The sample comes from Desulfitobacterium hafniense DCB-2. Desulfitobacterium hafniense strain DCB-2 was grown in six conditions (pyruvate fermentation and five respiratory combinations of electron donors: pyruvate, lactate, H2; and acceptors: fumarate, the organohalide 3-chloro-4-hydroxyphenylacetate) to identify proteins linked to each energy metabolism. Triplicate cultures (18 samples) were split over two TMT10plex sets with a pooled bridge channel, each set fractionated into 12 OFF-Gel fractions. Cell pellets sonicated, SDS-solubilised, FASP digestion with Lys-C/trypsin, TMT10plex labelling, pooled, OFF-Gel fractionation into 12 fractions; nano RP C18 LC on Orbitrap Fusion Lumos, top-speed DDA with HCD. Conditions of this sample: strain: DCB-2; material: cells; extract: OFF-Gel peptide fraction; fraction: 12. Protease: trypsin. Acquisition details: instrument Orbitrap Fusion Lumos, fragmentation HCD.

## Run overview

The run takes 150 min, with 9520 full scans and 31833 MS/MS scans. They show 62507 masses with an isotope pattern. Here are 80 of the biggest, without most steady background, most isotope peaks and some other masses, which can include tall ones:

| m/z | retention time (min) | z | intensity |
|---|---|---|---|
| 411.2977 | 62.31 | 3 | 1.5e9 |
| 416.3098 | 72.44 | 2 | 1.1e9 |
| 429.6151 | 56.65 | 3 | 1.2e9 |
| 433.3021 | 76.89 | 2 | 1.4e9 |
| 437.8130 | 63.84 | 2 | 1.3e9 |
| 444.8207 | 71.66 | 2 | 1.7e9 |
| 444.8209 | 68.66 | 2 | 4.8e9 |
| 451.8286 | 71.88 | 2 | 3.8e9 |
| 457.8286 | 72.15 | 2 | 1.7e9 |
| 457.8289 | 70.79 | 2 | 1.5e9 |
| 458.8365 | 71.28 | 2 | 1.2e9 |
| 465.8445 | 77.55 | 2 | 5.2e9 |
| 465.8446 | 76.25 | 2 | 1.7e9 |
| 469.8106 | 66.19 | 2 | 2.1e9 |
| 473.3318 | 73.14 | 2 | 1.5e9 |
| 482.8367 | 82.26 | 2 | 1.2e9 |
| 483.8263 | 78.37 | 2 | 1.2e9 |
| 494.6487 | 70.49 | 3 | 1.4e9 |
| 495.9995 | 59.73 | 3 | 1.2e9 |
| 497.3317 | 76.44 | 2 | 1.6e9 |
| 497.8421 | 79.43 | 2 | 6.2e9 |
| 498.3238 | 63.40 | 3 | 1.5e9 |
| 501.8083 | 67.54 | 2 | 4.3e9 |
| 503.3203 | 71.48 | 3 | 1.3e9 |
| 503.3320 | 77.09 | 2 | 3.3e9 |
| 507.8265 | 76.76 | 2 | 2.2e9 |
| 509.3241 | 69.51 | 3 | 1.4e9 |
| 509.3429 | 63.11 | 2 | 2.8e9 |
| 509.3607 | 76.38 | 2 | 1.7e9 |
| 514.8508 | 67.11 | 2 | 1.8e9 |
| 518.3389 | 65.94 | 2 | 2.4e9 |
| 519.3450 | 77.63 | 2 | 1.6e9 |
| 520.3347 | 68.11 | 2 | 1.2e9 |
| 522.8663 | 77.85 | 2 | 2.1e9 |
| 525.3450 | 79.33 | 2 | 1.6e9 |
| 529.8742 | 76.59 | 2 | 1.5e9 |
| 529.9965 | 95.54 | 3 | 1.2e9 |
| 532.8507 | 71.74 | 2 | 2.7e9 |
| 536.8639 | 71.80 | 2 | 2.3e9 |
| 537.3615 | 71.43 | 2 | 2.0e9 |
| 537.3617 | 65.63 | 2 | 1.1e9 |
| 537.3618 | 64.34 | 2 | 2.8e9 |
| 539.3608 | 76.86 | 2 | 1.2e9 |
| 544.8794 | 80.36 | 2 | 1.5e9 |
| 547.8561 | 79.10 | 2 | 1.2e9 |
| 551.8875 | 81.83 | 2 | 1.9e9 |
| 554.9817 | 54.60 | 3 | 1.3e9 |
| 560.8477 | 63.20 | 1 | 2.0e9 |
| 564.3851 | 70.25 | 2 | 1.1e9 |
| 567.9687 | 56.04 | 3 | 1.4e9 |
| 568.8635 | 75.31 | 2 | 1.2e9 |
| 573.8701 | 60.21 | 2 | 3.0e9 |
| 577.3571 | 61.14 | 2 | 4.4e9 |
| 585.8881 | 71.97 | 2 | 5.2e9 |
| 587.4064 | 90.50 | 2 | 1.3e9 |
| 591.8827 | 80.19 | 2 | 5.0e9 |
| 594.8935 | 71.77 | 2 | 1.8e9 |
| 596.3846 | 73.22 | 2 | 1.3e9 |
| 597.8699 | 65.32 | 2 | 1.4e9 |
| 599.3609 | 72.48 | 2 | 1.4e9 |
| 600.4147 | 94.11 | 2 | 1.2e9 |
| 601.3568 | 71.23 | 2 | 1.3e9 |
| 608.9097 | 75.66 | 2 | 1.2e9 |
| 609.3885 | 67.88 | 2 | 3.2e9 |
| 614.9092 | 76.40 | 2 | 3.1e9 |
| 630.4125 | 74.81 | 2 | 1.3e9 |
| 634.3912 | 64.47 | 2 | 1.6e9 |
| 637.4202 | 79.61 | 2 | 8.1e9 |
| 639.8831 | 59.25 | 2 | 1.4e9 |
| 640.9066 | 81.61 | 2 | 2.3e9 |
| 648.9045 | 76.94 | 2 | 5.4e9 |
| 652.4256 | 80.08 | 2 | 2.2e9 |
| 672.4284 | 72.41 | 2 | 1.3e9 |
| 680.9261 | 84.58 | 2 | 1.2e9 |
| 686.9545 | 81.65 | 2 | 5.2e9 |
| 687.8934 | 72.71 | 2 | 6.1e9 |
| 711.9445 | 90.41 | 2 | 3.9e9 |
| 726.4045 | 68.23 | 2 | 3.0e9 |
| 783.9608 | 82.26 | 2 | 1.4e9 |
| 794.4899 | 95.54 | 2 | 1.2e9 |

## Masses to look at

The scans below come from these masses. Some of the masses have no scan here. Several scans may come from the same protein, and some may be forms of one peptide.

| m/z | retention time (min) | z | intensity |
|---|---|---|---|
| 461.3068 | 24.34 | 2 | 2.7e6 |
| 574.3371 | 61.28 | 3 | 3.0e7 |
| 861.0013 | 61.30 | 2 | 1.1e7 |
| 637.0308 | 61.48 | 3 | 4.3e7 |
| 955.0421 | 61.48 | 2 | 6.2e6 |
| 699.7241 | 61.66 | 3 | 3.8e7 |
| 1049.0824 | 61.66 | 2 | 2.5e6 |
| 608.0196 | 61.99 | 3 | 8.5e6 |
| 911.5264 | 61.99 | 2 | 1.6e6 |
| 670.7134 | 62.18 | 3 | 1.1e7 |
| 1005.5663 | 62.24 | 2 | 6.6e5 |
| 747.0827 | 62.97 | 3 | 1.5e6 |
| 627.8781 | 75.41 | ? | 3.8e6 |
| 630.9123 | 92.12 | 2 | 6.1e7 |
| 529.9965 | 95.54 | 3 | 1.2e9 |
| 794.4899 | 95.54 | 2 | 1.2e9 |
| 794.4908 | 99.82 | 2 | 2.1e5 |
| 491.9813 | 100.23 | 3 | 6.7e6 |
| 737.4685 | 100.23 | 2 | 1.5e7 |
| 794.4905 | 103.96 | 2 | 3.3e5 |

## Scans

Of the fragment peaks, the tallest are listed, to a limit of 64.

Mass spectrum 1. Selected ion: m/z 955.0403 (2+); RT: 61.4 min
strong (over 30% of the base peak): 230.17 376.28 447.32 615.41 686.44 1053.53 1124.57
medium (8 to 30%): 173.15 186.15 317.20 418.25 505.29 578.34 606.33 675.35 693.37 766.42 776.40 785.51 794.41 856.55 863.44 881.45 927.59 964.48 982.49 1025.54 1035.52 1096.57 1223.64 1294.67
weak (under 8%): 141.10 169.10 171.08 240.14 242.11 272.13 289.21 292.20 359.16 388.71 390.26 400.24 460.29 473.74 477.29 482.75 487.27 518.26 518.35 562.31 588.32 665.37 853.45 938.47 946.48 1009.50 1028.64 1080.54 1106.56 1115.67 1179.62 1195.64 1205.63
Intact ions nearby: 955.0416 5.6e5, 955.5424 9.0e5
Peptide candidates:
1) (tmt)-STSTSTSTAAVAPAAK(tmt): 99%
Protein: Peptidoglycan-binding LysM (Dhaf_2242, B8FSR2)
Marked peaks:
  615.41 y4
  230.17 intact tag
  1124.57 b10
  1053.53 b9
  686.44 y5
  376.28 y1
  447.32 y2
  982.49 b8
  1223.64 b11
  794.41 b6
  693.37 b5
  881.45 b7
  317.20 b1
  505.29 b3
  1035.52 b9-H2O
  606.33 b4
  418.25 b2
  1294.67 b12
  964.48 b8-H2O
  856.55 y7
  578.34 a4
  1025.54 a9
  785.51 y6
  776.40 b6-H2O
  863.44 b7-H2O
  766.42 a6
  927.59 y8
  1096.57 a10
  675.35 b5-H2O
  390.26 a2
  665.37 a5
  853.45 a7
  477.29 a3
  289.21 a1
  518.35 y3
  1195.64 a11
  169.10 AP internal
  1106.56 b10-H2O
  588.32 b4-H2O
  240.14 APA internal
  487.27 b3-H2O
  1028.64 y9
  1115.67 y10
  1205.63 b11-H2O
  400.24 b2-H2O
  141.10 AP-CO internal

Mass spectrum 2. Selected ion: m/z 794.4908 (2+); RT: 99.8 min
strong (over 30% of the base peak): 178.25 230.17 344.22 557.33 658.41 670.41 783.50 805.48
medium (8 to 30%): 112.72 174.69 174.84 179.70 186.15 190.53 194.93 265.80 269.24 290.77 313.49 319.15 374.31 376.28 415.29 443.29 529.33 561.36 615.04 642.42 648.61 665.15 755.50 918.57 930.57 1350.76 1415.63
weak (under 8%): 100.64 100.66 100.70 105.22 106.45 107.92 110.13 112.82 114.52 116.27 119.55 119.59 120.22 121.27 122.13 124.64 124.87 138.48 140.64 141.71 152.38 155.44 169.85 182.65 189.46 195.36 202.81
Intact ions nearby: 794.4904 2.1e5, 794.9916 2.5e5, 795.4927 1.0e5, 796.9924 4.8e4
Peptide candidates:
1) (tmt)-NVNLIFPGQK(tmt): 99%
Protein: Peptidoglycan-binding LysM (Dhaf_2242, B8FSR2)
Marked peaks:
  658.41 y4
  230.17 intact tag
  670.41 b4
  783.50 b5
  344.22 b1
  557.33 b3
  805.48 y5
  642.42 a4
  415.29 a2
  930.57 b6
  561.36 y3
  443.29 b2
  376.28 y1
  755.50 a5
  529.33 a3
  918.57 y6

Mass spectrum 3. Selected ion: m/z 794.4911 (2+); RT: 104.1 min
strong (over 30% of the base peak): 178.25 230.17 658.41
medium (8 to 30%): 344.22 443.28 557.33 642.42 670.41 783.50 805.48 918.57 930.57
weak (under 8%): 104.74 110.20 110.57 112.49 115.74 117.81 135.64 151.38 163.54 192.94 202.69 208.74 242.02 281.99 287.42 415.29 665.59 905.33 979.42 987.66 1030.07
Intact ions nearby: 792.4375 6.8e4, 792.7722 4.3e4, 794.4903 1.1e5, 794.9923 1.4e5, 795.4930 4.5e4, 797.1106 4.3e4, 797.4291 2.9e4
Same precursor as scan 2, but 4 min later. Recurring here: that scan's b2, b3, b4, b5, b6, y4, y5 and y6.
Peptide candidates:
1) (tmt)-NVNLIFPGQK(tmt): 99%
Protein: Peptidoglycan-binding LysM (Dhaf_2242, B8FSR2)
Marked peaks:
  658.41 y4
  230.17 intact tag
  670.41 b4
  783.50 b5
  557.33 b3
  344.22 b1
  805.48 y5
  443.28 b2
  642.42 a4
  918.57 y6
  930.57 b6
  415.29 a2

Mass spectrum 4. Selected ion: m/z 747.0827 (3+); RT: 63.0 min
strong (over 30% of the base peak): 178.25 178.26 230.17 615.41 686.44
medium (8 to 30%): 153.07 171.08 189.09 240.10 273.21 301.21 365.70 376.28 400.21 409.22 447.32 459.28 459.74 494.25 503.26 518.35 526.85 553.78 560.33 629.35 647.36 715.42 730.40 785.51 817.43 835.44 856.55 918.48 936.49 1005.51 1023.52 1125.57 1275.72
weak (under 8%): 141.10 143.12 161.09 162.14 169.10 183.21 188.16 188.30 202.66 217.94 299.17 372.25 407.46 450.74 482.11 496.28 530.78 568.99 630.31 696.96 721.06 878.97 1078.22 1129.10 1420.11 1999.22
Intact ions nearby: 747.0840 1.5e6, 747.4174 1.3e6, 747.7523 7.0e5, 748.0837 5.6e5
Against scan 1, the neutral mass is about 330.16 Da heavier. The peaks in common include that scan's y1, y2, y3, y4, y5, y6 and y7. Shifted by that mass: scan 1's b1 to 647.36 (b5 here), b3 to 835.44 (b7 here), b4 to 936.49 (b8 here), b5 to 1023.52 (b9 here).
Peptide candidates:
1) (tmt)-AASTSTSTSTSTAAVAPAAK(tmt): 99%
Protein: Peptidoglycan-binding LysM (Dhaf_2242, B8FSR2)
Marked peaks:
  615.41 y4
  230.17 intact tag
  686.44 y5
  447.32 y2
  518.35 y3
  835.44 b7
  376.28 y1
  817.43 b7-H2O
  785.51 y6
  171.08 ST-H2O internal
  647.36 b5
  936.49 b8
  560.33 b4
  629.35 b5-H2O
  1005.51 b9-H2O
  918.48 b8-H2O
  301.21 b1
  730.40 b6-H2O
  1023.52 b9
  273.21 a1
  459.28 b3
  856.55 y7
  189.09 ST internal
  169.10 AP internal
  161.09 ST-CO internal
  141.10 AP-CO internal
  372.25 b2

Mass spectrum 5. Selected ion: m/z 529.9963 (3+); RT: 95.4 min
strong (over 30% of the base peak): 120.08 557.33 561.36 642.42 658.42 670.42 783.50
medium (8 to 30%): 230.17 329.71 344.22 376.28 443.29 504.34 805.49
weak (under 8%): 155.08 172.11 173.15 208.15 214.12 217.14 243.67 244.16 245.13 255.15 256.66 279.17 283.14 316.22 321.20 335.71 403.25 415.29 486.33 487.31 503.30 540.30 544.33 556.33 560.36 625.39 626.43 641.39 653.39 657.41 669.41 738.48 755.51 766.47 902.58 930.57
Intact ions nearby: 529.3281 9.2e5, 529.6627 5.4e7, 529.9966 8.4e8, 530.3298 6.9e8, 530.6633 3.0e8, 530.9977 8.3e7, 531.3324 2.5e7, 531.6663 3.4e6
Same neutral mass as scan 2, in a different charge state, but 4 min earlier. Shared peaks include that scan's b3, b4, b5, b6, y1, y3, y4 and y5.
Peptide candidates:
1) (tmt)-NVNLIFPGQK(tmt): 99%
Protein: Peptidoglycan-binding LysM (Dhaf_2242, B8FSR2)
Marked peaks:
  557.33 b3
  670.42 b4
  658.42 y4
  561.36 y3
  783.50 b5
  120.08 imm(F)
  642.42 a4
  329.71 y4++
  376.28 y1
  443.29 b2
  230.17 intact tag
  504.34 y2
  344.22 b1
  805.49 y5
  755.51 a5
  155.08 PG internal
  415.29 a2
  544.33 y3-NH3
  487.31 y2-NH3
  930.57 b6
  283.14 PGQ internal
  321.20 y4-NH3++
  217.14 FP-CO internal
  403.25 y5++
  316.22 a1
  244.16 y2-NH3++
  902.58 a6
  766.47 b5-NH3
  653.39 b4-NH3
  486.33 y2-H2O
  540.30 b3-NH3
  245.13 FP internal
  641.39 y4-NH3
  214.12 VN internal

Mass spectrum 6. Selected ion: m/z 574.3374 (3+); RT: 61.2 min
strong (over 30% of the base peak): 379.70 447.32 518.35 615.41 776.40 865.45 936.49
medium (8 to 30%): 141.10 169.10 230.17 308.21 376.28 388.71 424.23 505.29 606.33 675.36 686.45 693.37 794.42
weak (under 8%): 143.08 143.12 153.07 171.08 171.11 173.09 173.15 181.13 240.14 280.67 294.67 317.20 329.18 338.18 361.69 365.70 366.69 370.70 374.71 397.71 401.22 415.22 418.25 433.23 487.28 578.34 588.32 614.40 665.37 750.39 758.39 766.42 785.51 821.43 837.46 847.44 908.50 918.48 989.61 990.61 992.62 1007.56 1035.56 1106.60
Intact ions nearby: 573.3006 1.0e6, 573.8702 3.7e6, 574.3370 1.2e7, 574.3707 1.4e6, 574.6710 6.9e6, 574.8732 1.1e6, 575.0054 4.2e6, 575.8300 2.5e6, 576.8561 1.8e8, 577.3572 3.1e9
Compared with scan 1, this peptide measures about 188.08 Da lighter. Shared peaks include scan 1's b5, b6, y1, y2, y3, y4, y5 and y6. Moved by the same mass: that scan's b9 to 865.45 (b7 here), b10 to 936.49 (b8 here), b11 to 1035.56 (b9 here), b12 to 1106.60 (b10 here).
Peptide candidates:
1) (tmt)-STSTSTAAVAPAAK(tmt): 99%
Protein: Peptidoglycan-binding LysM (Dhaf_2242, B8FSR2)
Marked peaks:
  615.41 y4
  936.49 b8
  447.32 y2
  518.35 y3
  865.45 b7
  776.40 b6-H2O
  794.42 b6
  376.28 y1
  230.17 intact tag
  686.45 y5
  308.21 y4++
  675.36 b5-H2O
  606.33 b4
  693.37 b5
  141.10 AP-CO internal
  505.29 b3
  169.10 AP internal
  847.44 b7-H2O
  1035.56 b9
  487.28 b3-H2O
  908.50 a8
  837.46 a7
  588.32 b4-H2O
  418.25 b2
  766.42 a6
  785.51 y6
  240.14 APA internal
  143.12 AV-CO internal
  1106.60 b10
  317.20 b1
  578.34 a4
  171.11 AV internal
  665.37 a5
  143.08 AA internal
  918.48 b8-H2O
  173.09 TA internal
  1007.56 a9

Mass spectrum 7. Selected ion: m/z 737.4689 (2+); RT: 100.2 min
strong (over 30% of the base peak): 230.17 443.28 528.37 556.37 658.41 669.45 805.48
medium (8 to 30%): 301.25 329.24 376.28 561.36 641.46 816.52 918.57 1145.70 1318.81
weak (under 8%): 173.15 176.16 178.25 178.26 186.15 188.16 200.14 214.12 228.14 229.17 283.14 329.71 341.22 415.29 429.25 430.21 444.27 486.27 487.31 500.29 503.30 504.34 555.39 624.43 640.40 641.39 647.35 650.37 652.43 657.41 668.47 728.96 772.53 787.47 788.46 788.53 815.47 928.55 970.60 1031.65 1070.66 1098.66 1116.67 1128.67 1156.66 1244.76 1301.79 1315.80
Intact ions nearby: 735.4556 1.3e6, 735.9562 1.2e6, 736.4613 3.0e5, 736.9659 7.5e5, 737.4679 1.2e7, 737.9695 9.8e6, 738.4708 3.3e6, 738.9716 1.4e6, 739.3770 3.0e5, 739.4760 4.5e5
Relative to scan 2, the neutral mass is about 114.04 Da lighter. The peaks in common include that scan's y1, y3, y4, y5 and y6. Shifted by that mass: scan 2's b2 to 329.24 (b1 here), b3 to 443.28 (b2 here), b4 to 556.37 (b3 here), b5 to 669.45 (b4 here), b6 to 816.52 (b5 here).
Peptide candidates:
1) (tmt)-VNLIFPGQK(tmt): 99%
Protein: Peptidoglycan-binding LysM (Dhaf_2242, B8FSR2)
Marked peaks:
  658.41 y4
  230.17 intact tag
  556.37 b3
  443.28 b2
  669.45 b4
  805.48 y5
  528.37 a3
  816.52 b5
  329.24 b1
  301.25 a1
  376.28 y1
  641.46 a4
  918.57 y6
  561.36 y3
  1145.70 y8
  788.53 a5
  504.34 y2
  228.14 NL internal
  415.29 a2
  200.14 NL-CO internal
  1031.65 y7
  341.22 NLI internal
  728.96 parent-NH3++
  283.14 PGQ internal
  641.39 y4-NH3
  1098.66 b8
  487.31 y2-NH3
  970.60 b7
  329.71 y4++
  640.40 y4-H2O
  788.46 y5-NH3
  652.43 b4-NH3
  1128.67 y8-NH3
  430.21 FPGQ internal
  1070.66 a8

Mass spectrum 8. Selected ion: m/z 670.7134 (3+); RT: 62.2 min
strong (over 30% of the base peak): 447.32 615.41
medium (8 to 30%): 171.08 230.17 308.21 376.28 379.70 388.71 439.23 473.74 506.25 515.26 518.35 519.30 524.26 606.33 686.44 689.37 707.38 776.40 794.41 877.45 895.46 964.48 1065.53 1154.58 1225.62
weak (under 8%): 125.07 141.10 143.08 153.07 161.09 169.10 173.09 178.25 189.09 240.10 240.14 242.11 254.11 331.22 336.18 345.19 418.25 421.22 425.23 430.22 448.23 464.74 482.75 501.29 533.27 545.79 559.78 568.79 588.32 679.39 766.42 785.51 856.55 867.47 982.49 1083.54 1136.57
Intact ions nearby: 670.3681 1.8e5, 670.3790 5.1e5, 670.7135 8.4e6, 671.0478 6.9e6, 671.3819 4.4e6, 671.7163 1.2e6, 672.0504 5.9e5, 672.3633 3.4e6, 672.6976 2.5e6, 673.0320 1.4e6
Compared with scan 1, the neutral mass is about 101.05 Da heavier. The peaks in common include scan 1's y1, y2, y3, y4, y5, y6 and y7. Shifted by that mass: scan 1's b1 to 418.25 (b2 here), b2 to 519.30 (b3 here), b3 to 606.33 (b4 here), b4 to 707.38 (b5 here), b5 to 794.41 (b6 here).
Peptide candidates:
1) (tmt)-TSTSTSTSTAAVAPAAK(tmt): 99%
Protein: Peptidoglycan-binding LysM (Dhaf_2242, B8FSR2)
Marked peaks:
  615.41 y4
  447.32 y2
  686.44 y5
  518.35 y3
  707.38 b5
  776.40 b6-H2O
  794.41 b6
  376.28 y1
  230.17 intact tag
  606.33 b4
  895.46 b7
  1225.62 b11
  964.48 b8-H2O
  308.21 y4++
  1065.53 b9-H2O
  1154.58 b10
  877.45 b7-H2O
  171.08 ST-H2O internal
  689.37 b5-H2O
  519.30 b3
  785.51 y6
  141.10 AP-CO internal
  169.10 AP internal
  588.32 b4-H2O
  982.49 b8
  1083.54 b9
  856.55 y7
  143.08 AA internal
  1136.57 b10-H2O
  418.25 b2
  173.09 TA internal
  679.39 a5
  189.09 ST internal
  867.47 a7
  240.14 APA internal
  161.09 ST-CO internal
  766.42 a6
  331.22 b1
  501.29 b3-H2O

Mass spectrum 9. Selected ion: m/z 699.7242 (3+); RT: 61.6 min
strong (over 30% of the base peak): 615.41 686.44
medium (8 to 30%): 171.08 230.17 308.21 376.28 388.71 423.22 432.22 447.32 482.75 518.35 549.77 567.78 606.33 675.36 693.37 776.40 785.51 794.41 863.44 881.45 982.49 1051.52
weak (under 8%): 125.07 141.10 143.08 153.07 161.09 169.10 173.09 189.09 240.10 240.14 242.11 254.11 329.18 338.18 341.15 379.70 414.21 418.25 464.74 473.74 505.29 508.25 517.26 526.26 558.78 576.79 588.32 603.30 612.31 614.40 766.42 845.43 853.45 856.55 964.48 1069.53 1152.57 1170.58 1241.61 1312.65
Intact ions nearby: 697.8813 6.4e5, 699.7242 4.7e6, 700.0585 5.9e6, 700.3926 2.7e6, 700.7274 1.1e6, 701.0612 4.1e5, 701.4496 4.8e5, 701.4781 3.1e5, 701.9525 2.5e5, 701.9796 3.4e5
Compared with scan 8, the neutral mass is about 87.03 Da heavier. Recurring here: scan 8's y1, y2, y3, y4, y4++, y5, y6 and y7. Shifted by that mass: scan 8's b1 to 418.25 (b2 here), b2 to 505.29 (b3 here), b3 to 606.33 (b4 here), b4 to 693.37 (b5 here), b5 to 794.41 (b6 here).
Peptide candidates:
1) (tmt)-STSTSTSTSTAAVAPAAK(tmt): 99%
Protein: Peptidoglycan-binding LysM (Dhaf_2242, B8FSR2)
Marked peaks:
  615.41 y4
  686.44 y5
  794.41 b6
  447.32 y2
  518.35 y3
  881.45 b7
  863.44 b7-H2O
  693.37 b5
  376.28 y1
  606.33 b4
  230.17 intact tag
  675.36 b5-H2O
  171.08 TS-H2O internal
  982.49 b8
  776.40 b6-H2O
  308.21 y4++
  785.51 y6
  1051.52 b9-H2O
  505.29 b3
  964.48 b8-H2O
  141.10 AP-CO internal
  169.10 AP internal
  1312.65 b12
  1152.57 b10-H2O
  1241.61 b11
  856.55 y7
  1069.53 b9
  189.09 TS internal
  588.32 b4-H2O
  143.08 AA internal
  766.42 a6
  418.25 b2
  1170.58 b10
  161.09 TS-CO internal
  173.09 TA internal
  853.45 a7
  240.14 APA internal

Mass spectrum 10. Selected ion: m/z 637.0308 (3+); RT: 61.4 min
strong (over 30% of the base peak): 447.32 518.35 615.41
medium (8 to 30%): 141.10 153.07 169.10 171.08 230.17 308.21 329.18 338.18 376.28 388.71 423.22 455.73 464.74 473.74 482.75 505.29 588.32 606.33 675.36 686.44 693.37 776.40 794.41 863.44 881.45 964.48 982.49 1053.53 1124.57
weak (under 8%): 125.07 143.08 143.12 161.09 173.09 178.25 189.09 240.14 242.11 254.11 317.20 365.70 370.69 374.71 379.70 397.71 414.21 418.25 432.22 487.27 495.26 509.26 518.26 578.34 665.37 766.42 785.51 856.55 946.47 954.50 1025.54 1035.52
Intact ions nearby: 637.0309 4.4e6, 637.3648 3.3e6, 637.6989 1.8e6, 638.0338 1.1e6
Same neutral mass as scan 1, at another charge and at about the same time. Shared peaks include scan 1's b10, y1, y2, y3, y4, y5, y6 and y7.
Peptide candidates:
1) (tmt)-STSTSTSTAAVAPAAK(tmt): 99%
Protein: Peptidoglycan-binding LysM (Dhaf_2242, B8FSR2)
Marked peaks:
  615.41 y4
  447.32 y2
  518.35 y3
  693.37 b5
  376.28 y1
  686.44 y5
  606.33 b4
  675.36 b5-H2O
  230.17 intact tag
  794.41 b6
  964.48 b8-H2O
  1124.57 b10
  863.44 b7-H2O
  1053.53 b9
  308.21 y4++
  141.10 AP-CO internal
  505.29 b3
  169.10 AP internal
  982.49 b8
  776.40 b6-H2O
  588.32 b4-H2O
  881.45 b7
  171.08 TS-H2O internal
  418.25 b2
  1035.52 b9-H2O
  143.08 AA internal
  785.51 y6
  240.14 APA internal
  173.09 TA internal
  487.27 b3-H2O
  317.20 b1
  578.34 a4
  665.37 a5
  766.42 a6
  161.09 TS-CO internal
  954.50 a8
  189.09 TS internal
  856.55 y7
  1025.54 a9

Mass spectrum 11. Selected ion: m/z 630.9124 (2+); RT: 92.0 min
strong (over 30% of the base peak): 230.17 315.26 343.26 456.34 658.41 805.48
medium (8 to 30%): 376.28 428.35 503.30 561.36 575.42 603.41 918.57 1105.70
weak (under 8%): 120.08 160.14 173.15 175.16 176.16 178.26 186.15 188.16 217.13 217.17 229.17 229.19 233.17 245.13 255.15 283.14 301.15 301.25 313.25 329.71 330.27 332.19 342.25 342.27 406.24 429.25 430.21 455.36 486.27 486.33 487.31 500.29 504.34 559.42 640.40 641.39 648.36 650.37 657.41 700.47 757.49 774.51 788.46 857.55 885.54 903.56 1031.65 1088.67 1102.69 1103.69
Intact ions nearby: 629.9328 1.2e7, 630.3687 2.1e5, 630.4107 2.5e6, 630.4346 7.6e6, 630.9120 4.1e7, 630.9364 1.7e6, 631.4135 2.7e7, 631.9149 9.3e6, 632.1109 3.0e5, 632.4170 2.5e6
Relative to scan 7, the neutral mass is about 213.11 Da lighter. The peaks in common include scan 7's y1, y2, y3, y4, y4++, y5 and y6. Shifted by that mass: that scan's b3 to 343.26 (b1 here), b4 to 456.34 (b2 here), b5 to 603.41 (b3 here), b7 to 757.49 (b5 here), b8 to 885.54 (b6 here).
Peptide candidates:
1) (tmt)-LIFPGQK(tmt): 99%
Protein: Peptidoglycan-binding LysM (Dhaf_2242, B8FSR2)
Marked peaks:
  658.41 y4
  230.17 intact tag
  343.26 b1
  456.34 b2
  805.48 y5
  315.26 a1
  603.41 b3
  376.28 y1
  918.57 y6
  561.36 y3
  428.35 a2
  575.42 a3
  504.34 y2
  283.14 PGQ internal
  885.54 b6
  329.71 y4++
  487.31 y2-NH3
  757.49 b5
  641.39 y4-NH3
  120.08 imm(F)
  857.55 a6
  700.47 b4
  640.40 y4-H2O
  217.13 FP-CO internal
  788.46 y5-NH3
  430.21 FPGQ internal
  245.13 FP internal
  486.33 y2-H2O

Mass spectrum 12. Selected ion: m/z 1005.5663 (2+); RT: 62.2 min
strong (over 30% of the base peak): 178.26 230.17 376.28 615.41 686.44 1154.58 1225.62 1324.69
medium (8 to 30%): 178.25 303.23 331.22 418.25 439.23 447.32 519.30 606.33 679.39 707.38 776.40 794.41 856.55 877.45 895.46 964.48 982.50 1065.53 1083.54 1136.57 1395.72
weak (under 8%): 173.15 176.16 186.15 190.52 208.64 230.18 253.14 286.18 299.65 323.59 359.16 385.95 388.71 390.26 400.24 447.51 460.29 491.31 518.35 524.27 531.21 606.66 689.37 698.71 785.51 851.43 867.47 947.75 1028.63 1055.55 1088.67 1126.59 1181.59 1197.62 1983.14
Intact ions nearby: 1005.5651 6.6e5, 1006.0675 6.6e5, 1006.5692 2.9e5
Same neutral mass as scan 8, at another charge and at about the same time. The peaks in common include that scan's b11, y1, y2, y3, y4, y5, y6 and y7.
Peptide candidates:
1) (tmt)-TSTSTSTSTAAVAPAAK(tmt): 99%
Protein: Peptidoglycan-binding LysM (Dhaf_2242, B8FSR2)
Marked peaks:
  615.41 y4
  686.44 y5
  230.17 intact tag
  1225.62 b11
  376.28 y1
  1324.69 b12
  1154.58 b10
  447.32 y2
  794.41 b6
  1136.57 b10-H2O
  1083.54 b9
  707.38 b5
  606.33 b4
  331.22 b1
  982.50 b8
  303.23 a1
  877.45 b7-H2O
  418.25 b2
  895.46 b7
  1395.72 b13
  1065.53 b9-H2O
  776.40 b6-H2O
  964.48 b8-H2O
  519.30 b3
  856.55 y7
  679.39 a5
  785.51 y6
  518.35 y3
  867.47 a7
  1028.63 y9
  1055.55 a9
  390.26 a2
  1126.59 a10
  689.37 b5-H2O
  400.24 b2-H2O
  491.31 a3
  1197.62 a11

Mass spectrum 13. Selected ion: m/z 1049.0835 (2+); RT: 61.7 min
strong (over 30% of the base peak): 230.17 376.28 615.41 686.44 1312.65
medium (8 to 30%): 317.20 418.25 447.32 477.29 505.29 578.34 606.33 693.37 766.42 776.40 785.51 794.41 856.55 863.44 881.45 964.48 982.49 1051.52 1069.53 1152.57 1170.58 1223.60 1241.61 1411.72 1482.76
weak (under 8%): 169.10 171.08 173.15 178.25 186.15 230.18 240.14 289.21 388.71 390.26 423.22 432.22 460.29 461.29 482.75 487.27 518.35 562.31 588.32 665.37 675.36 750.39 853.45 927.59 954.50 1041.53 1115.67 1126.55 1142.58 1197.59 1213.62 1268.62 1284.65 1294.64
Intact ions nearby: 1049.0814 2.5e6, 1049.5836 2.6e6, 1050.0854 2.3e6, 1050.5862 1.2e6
The same neutral mass as scan 9, at another charge and at about the same time. The peaks in common include that scan's b12, y1, y2, y3, y4, y5, y6 and y7.
Peptide candidates:
1) (tmt)-STSTSTSTSTAAVAPAAK(tmt): 99%
Protein: Peptidoglycan-binding LysM (Dhaf_2242, B8FSR2)
Marked peaks:
  615.41 y4
  230.17 intact tag
  686.44 y5
  1312.65 b12
  376.28 y1
  1241.61 b11
  447.32 y2
  693.37 b5
  606.33 b4
  794.41 b6
  881.45 b7
  1170.58 b10
  505.29 b3
  1411.72 b13
  317.20 b1
  1069.53 b9
  982.49 b8
  1152.57 b10-H2O
  1223.60 b11-H2O
  418.25 b2
  863.44 b7-H2O
  785.51 y6
  856.55 y7
  578.34 a4
  1051.52 b9-H2O
  964.48 b8-H2O
  766.42 a6
  477.29 a3
  776.40 b6-H2O
  1482.76 b14
  289.21 a1
  675.36 b5-H2O
  1142.58 a10
  665.37 a5
  954.50 a8
  927.59 y8
  390.26 a2
  853.45 a7
  518.35 y3
  1294.64 b12-H2O
  240.14 APA internal
  1041.53 a9
  588.32 b4-H2O
  1284.65 a12
  1213.62 a11
  169.10 AP internal
  1115.67 y10
  487.27 b3-H2O

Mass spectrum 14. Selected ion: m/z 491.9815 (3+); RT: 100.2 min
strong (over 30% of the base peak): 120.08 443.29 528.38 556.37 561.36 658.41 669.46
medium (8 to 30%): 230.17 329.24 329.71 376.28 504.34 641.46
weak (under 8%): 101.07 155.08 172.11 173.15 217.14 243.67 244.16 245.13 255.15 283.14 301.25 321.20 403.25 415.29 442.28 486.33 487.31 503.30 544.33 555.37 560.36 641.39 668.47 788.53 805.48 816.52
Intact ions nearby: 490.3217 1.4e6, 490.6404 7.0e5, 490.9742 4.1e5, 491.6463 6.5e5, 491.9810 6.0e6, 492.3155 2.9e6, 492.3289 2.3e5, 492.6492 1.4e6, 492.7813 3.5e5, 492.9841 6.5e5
The same neutral mass as scan 7, at another charge and at about the same time. The peaks in common include scan 7's b4, b5, y1, y2, y3, y4, y4++ and y5.
Peptide candidates:
1) (tmt)-VNLIFPGQK(tmt): 99%
Protein: Peptidoglycan-binding LysM (Dhaf_2242, B8FSR2)
Marked peaks:
  556.37 b3
  443.29 b2
  561.36 y3
  658.41 y4
  669.46 b4
  528.38 a3
  120.08 imm(F)
  376.28 y1
  329.71 y4++
  230.17 intact tag
  504.34 y2
  329.24 b1
  641.46 a4
  816.52 b5
  155.08 PG internal
  544.33 y3-NH3
  805.48 y5
  487.31 y2-NH3
  301.25 a1
  321.20 y4-NH3++
  415.29 a2
  788.53 a5
  283.14 PGQ internal
  244.16 y2-NH3++
  217.14 FP-CO internal
  101.07 imm(Q)
  486.33 y2-H2O
  403.25 y5++
  641.39 y4-NH3
  245.13 FP internal

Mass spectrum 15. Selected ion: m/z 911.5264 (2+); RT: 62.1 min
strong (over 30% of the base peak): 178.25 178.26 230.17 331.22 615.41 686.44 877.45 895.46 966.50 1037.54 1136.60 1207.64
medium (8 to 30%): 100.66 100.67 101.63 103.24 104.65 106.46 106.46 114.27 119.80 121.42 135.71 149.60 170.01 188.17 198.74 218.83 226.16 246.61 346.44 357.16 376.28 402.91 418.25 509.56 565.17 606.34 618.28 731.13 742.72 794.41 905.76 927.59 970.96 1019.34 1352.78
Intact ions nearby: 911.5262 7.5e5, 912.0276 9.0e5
Compared with scan 1, this peptide measures about 87.03 Da lighter. Shared peaks include that scan's y1, y4, y5 and y8. Moved by the same mass: that scan's b2 to 331.22 (b1 here), b3 to 418.25 (b2 here), b5 to 606.34 (b4 here), b7 to 794.41 (b6 here), b8 to 895.46 (b7 here).
Peptide candidates:
1) (tmt)-TSTSTSTAAVAPAAK(tmt): 99%
Protein: Peptidoglycan-binding LysM (Dhaf_2242, B8FSR2)
Marked peaks:
  1037.54 b9
  230.17 intact tag
  615.41 y4
  895.46 b7
  966.50 b8
  686.44 y5
  1136.60 b10
  331.22 b1
  1207.64 b11
  877.45 b7-H2O
  376.28 y1
  927.59 y8
  794.41 b6
  606.34 b4
  418.25 b2

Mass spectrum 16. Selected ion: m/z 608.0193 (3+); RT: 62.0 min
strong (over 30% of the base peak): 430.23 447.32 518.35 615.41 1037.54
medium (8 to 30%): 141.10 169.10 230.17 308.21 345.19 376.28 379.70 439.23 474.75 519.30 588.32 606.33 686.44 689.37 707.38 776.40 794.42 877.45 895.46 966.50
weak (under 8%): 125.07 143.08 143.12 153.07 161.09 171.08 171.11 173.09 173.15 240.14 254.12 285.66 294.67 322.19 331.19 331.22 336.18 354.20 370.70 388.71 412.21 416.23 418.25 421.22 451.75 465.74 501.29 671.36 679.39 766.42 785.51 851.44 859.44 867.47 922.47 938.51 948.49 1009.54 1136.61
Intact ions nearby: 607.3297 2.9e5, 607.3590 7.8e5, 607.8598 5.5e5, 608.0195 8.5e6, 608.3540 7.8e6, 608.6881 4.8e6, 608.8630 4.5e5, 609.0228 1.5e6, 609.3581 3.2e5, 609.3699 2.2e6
The same neutral mass as scan 15, at another charge and at about the same time. Shared peaks include scan 15's b6, b7, b8, b9, b10, y1, y4 and y5.
Peptide candidates:
1) (tmt)-TSTSTSTAAVAPAAK(tmt): 99%
Protein: Peptidoglycan-binding LysM (Dhaf_2242, B8FSR2)
Marked peaks:
  615.41 y4
  447.32 y2
  518.35 y3
  1037.54 b9
  877.45 b7-H2O
  376.28 y1
  966.50 b8
  230.17 intact tag
  707.38 b5
  686.44 y5
  606.33 b4
  776.40 b6-H2O
  588.32 b4-H2O
  895.46 b7
  308.21 y4++
  519.30 b3
  794.42 b6
  169.10 AP internal
  141.10 AP-CO internal
  689.37 b5-H2O
  948.49 b8-H2O
  1136.61 b10
  418.25 b2
  785.51 y6
  331.22 b1
  867.47 a7
  240.14 APA internal
  143.12 AV-CO internal
  501.29 b3-H2O
  143.08 AA internal
  938.51 a8
  173.09 TA internal
  679.39 a5
  1009.54 a9
  171.11 AV internal
  766.42 a6

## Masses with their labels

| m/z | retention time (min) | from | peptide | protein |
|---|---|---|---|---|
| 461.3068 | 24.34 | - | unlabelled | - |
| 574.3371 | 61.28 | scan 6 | (tmt)-STSTSTAAVAPAAK(tmt) | Peptidoglycan-binding LysM (B8FSR2) |
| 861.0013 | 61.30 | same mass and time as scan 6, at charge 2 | (tmt)-STSTSTAAVAPAAK(tmt) | Peptidoglycan-binding LysM (B8FSR2) |
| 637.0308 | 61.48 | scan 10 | (tmt)-STSTSTSTAAVAPAAK(tmt) | Peptidoglycan-binding LysM (B8FSR2) |
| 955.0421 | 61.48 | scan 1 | (tmt)-STSTSTSTAAVAPAAK(tmt) | Peptidoglycan-binding LysM (B8FSR2) |
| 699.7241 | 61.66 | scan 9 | (tmt)-STSTSTSTSTAAVAPAAK(tmt) | Peptidoglycan-binding LysM (B8FSR2) |
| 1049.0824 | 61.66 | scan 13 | (tmt)-STSTSTSTSTAAVAPAAK(tmt) | Peptidoglycan-binding LysM (B8FSR2) |
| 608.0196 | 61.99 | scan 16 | (tmt)-TSTSTSTAAVAPAAK(tmt) | Peptidoglycan-binding LysM (B8FSR2) |
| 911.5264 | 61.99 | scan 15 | (tmt)-TSTSTSTAAVAPAAK(tmt) | Peptidoglycan-binding LysM (B8FSR2) |
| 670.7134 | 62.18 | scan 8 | (tmt)-TSTSTSTSTAAVAPAAK(tmt) | Peptidoglycan-binding LysM (B8FSR2) |
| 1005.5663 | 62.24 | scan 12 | (tmt)-TSTSTSTSTAAVAPAAK(tmt) | Peptidoglycan-binding LysM (B8FSR2) |
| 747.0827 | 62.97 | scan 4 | (tmt)-AASTSTSTSTSTAAVAPAAK(tmt) | Peptidoglycan-binding LysM (B8FSR2) |
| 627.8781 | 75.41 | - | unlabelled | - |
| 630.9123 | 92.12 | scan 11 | (tmt)-LIFPGQK(tmt) | Peptidoglycan-binding LysM (B8FSR2) |
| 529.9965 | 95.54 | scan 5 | (tmt)-NVNLIFPGQK(tmt) | Peptidoglycan-binding LysM (B8FSR2) |
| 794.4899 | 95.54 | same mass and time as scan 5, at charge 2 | (tmt)-NVNLIFPGQK(tmt) | Peptidoglycan-binding LysM (B8FSR2) |
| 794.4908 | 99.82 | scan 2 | (tmt)-NVNLIFPGQK(tmt) | Peptidoglycan-binding LysM (B8FSR2) |
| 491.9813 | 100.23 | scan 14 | (tmt)-VNLIFPGQK(tmt) | Peptidoglycan-binding LysM (B8FSR2) |
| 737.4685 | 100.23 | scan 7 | (tmt)-VNLIFPGQK(tmt) | Peptidoglycan-binding LysM (B8FSR2) |
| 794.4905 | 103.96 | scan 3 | (tmt)-NVNLIFPGQK(tmt) | Peptidoglycan-binding LysM (B8FSR2) |

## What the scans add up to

- Scans 1, 2, 3, 4, 5, 6, 7, 8, 9, 10, 11, 12, 13, 14, 15 and 16: 9 peptides of Peptidoglycan-binding LysM (Dhaf_2242, B8FSR2). These scans cover residues 101-110 and 120-139 of its 334 residues.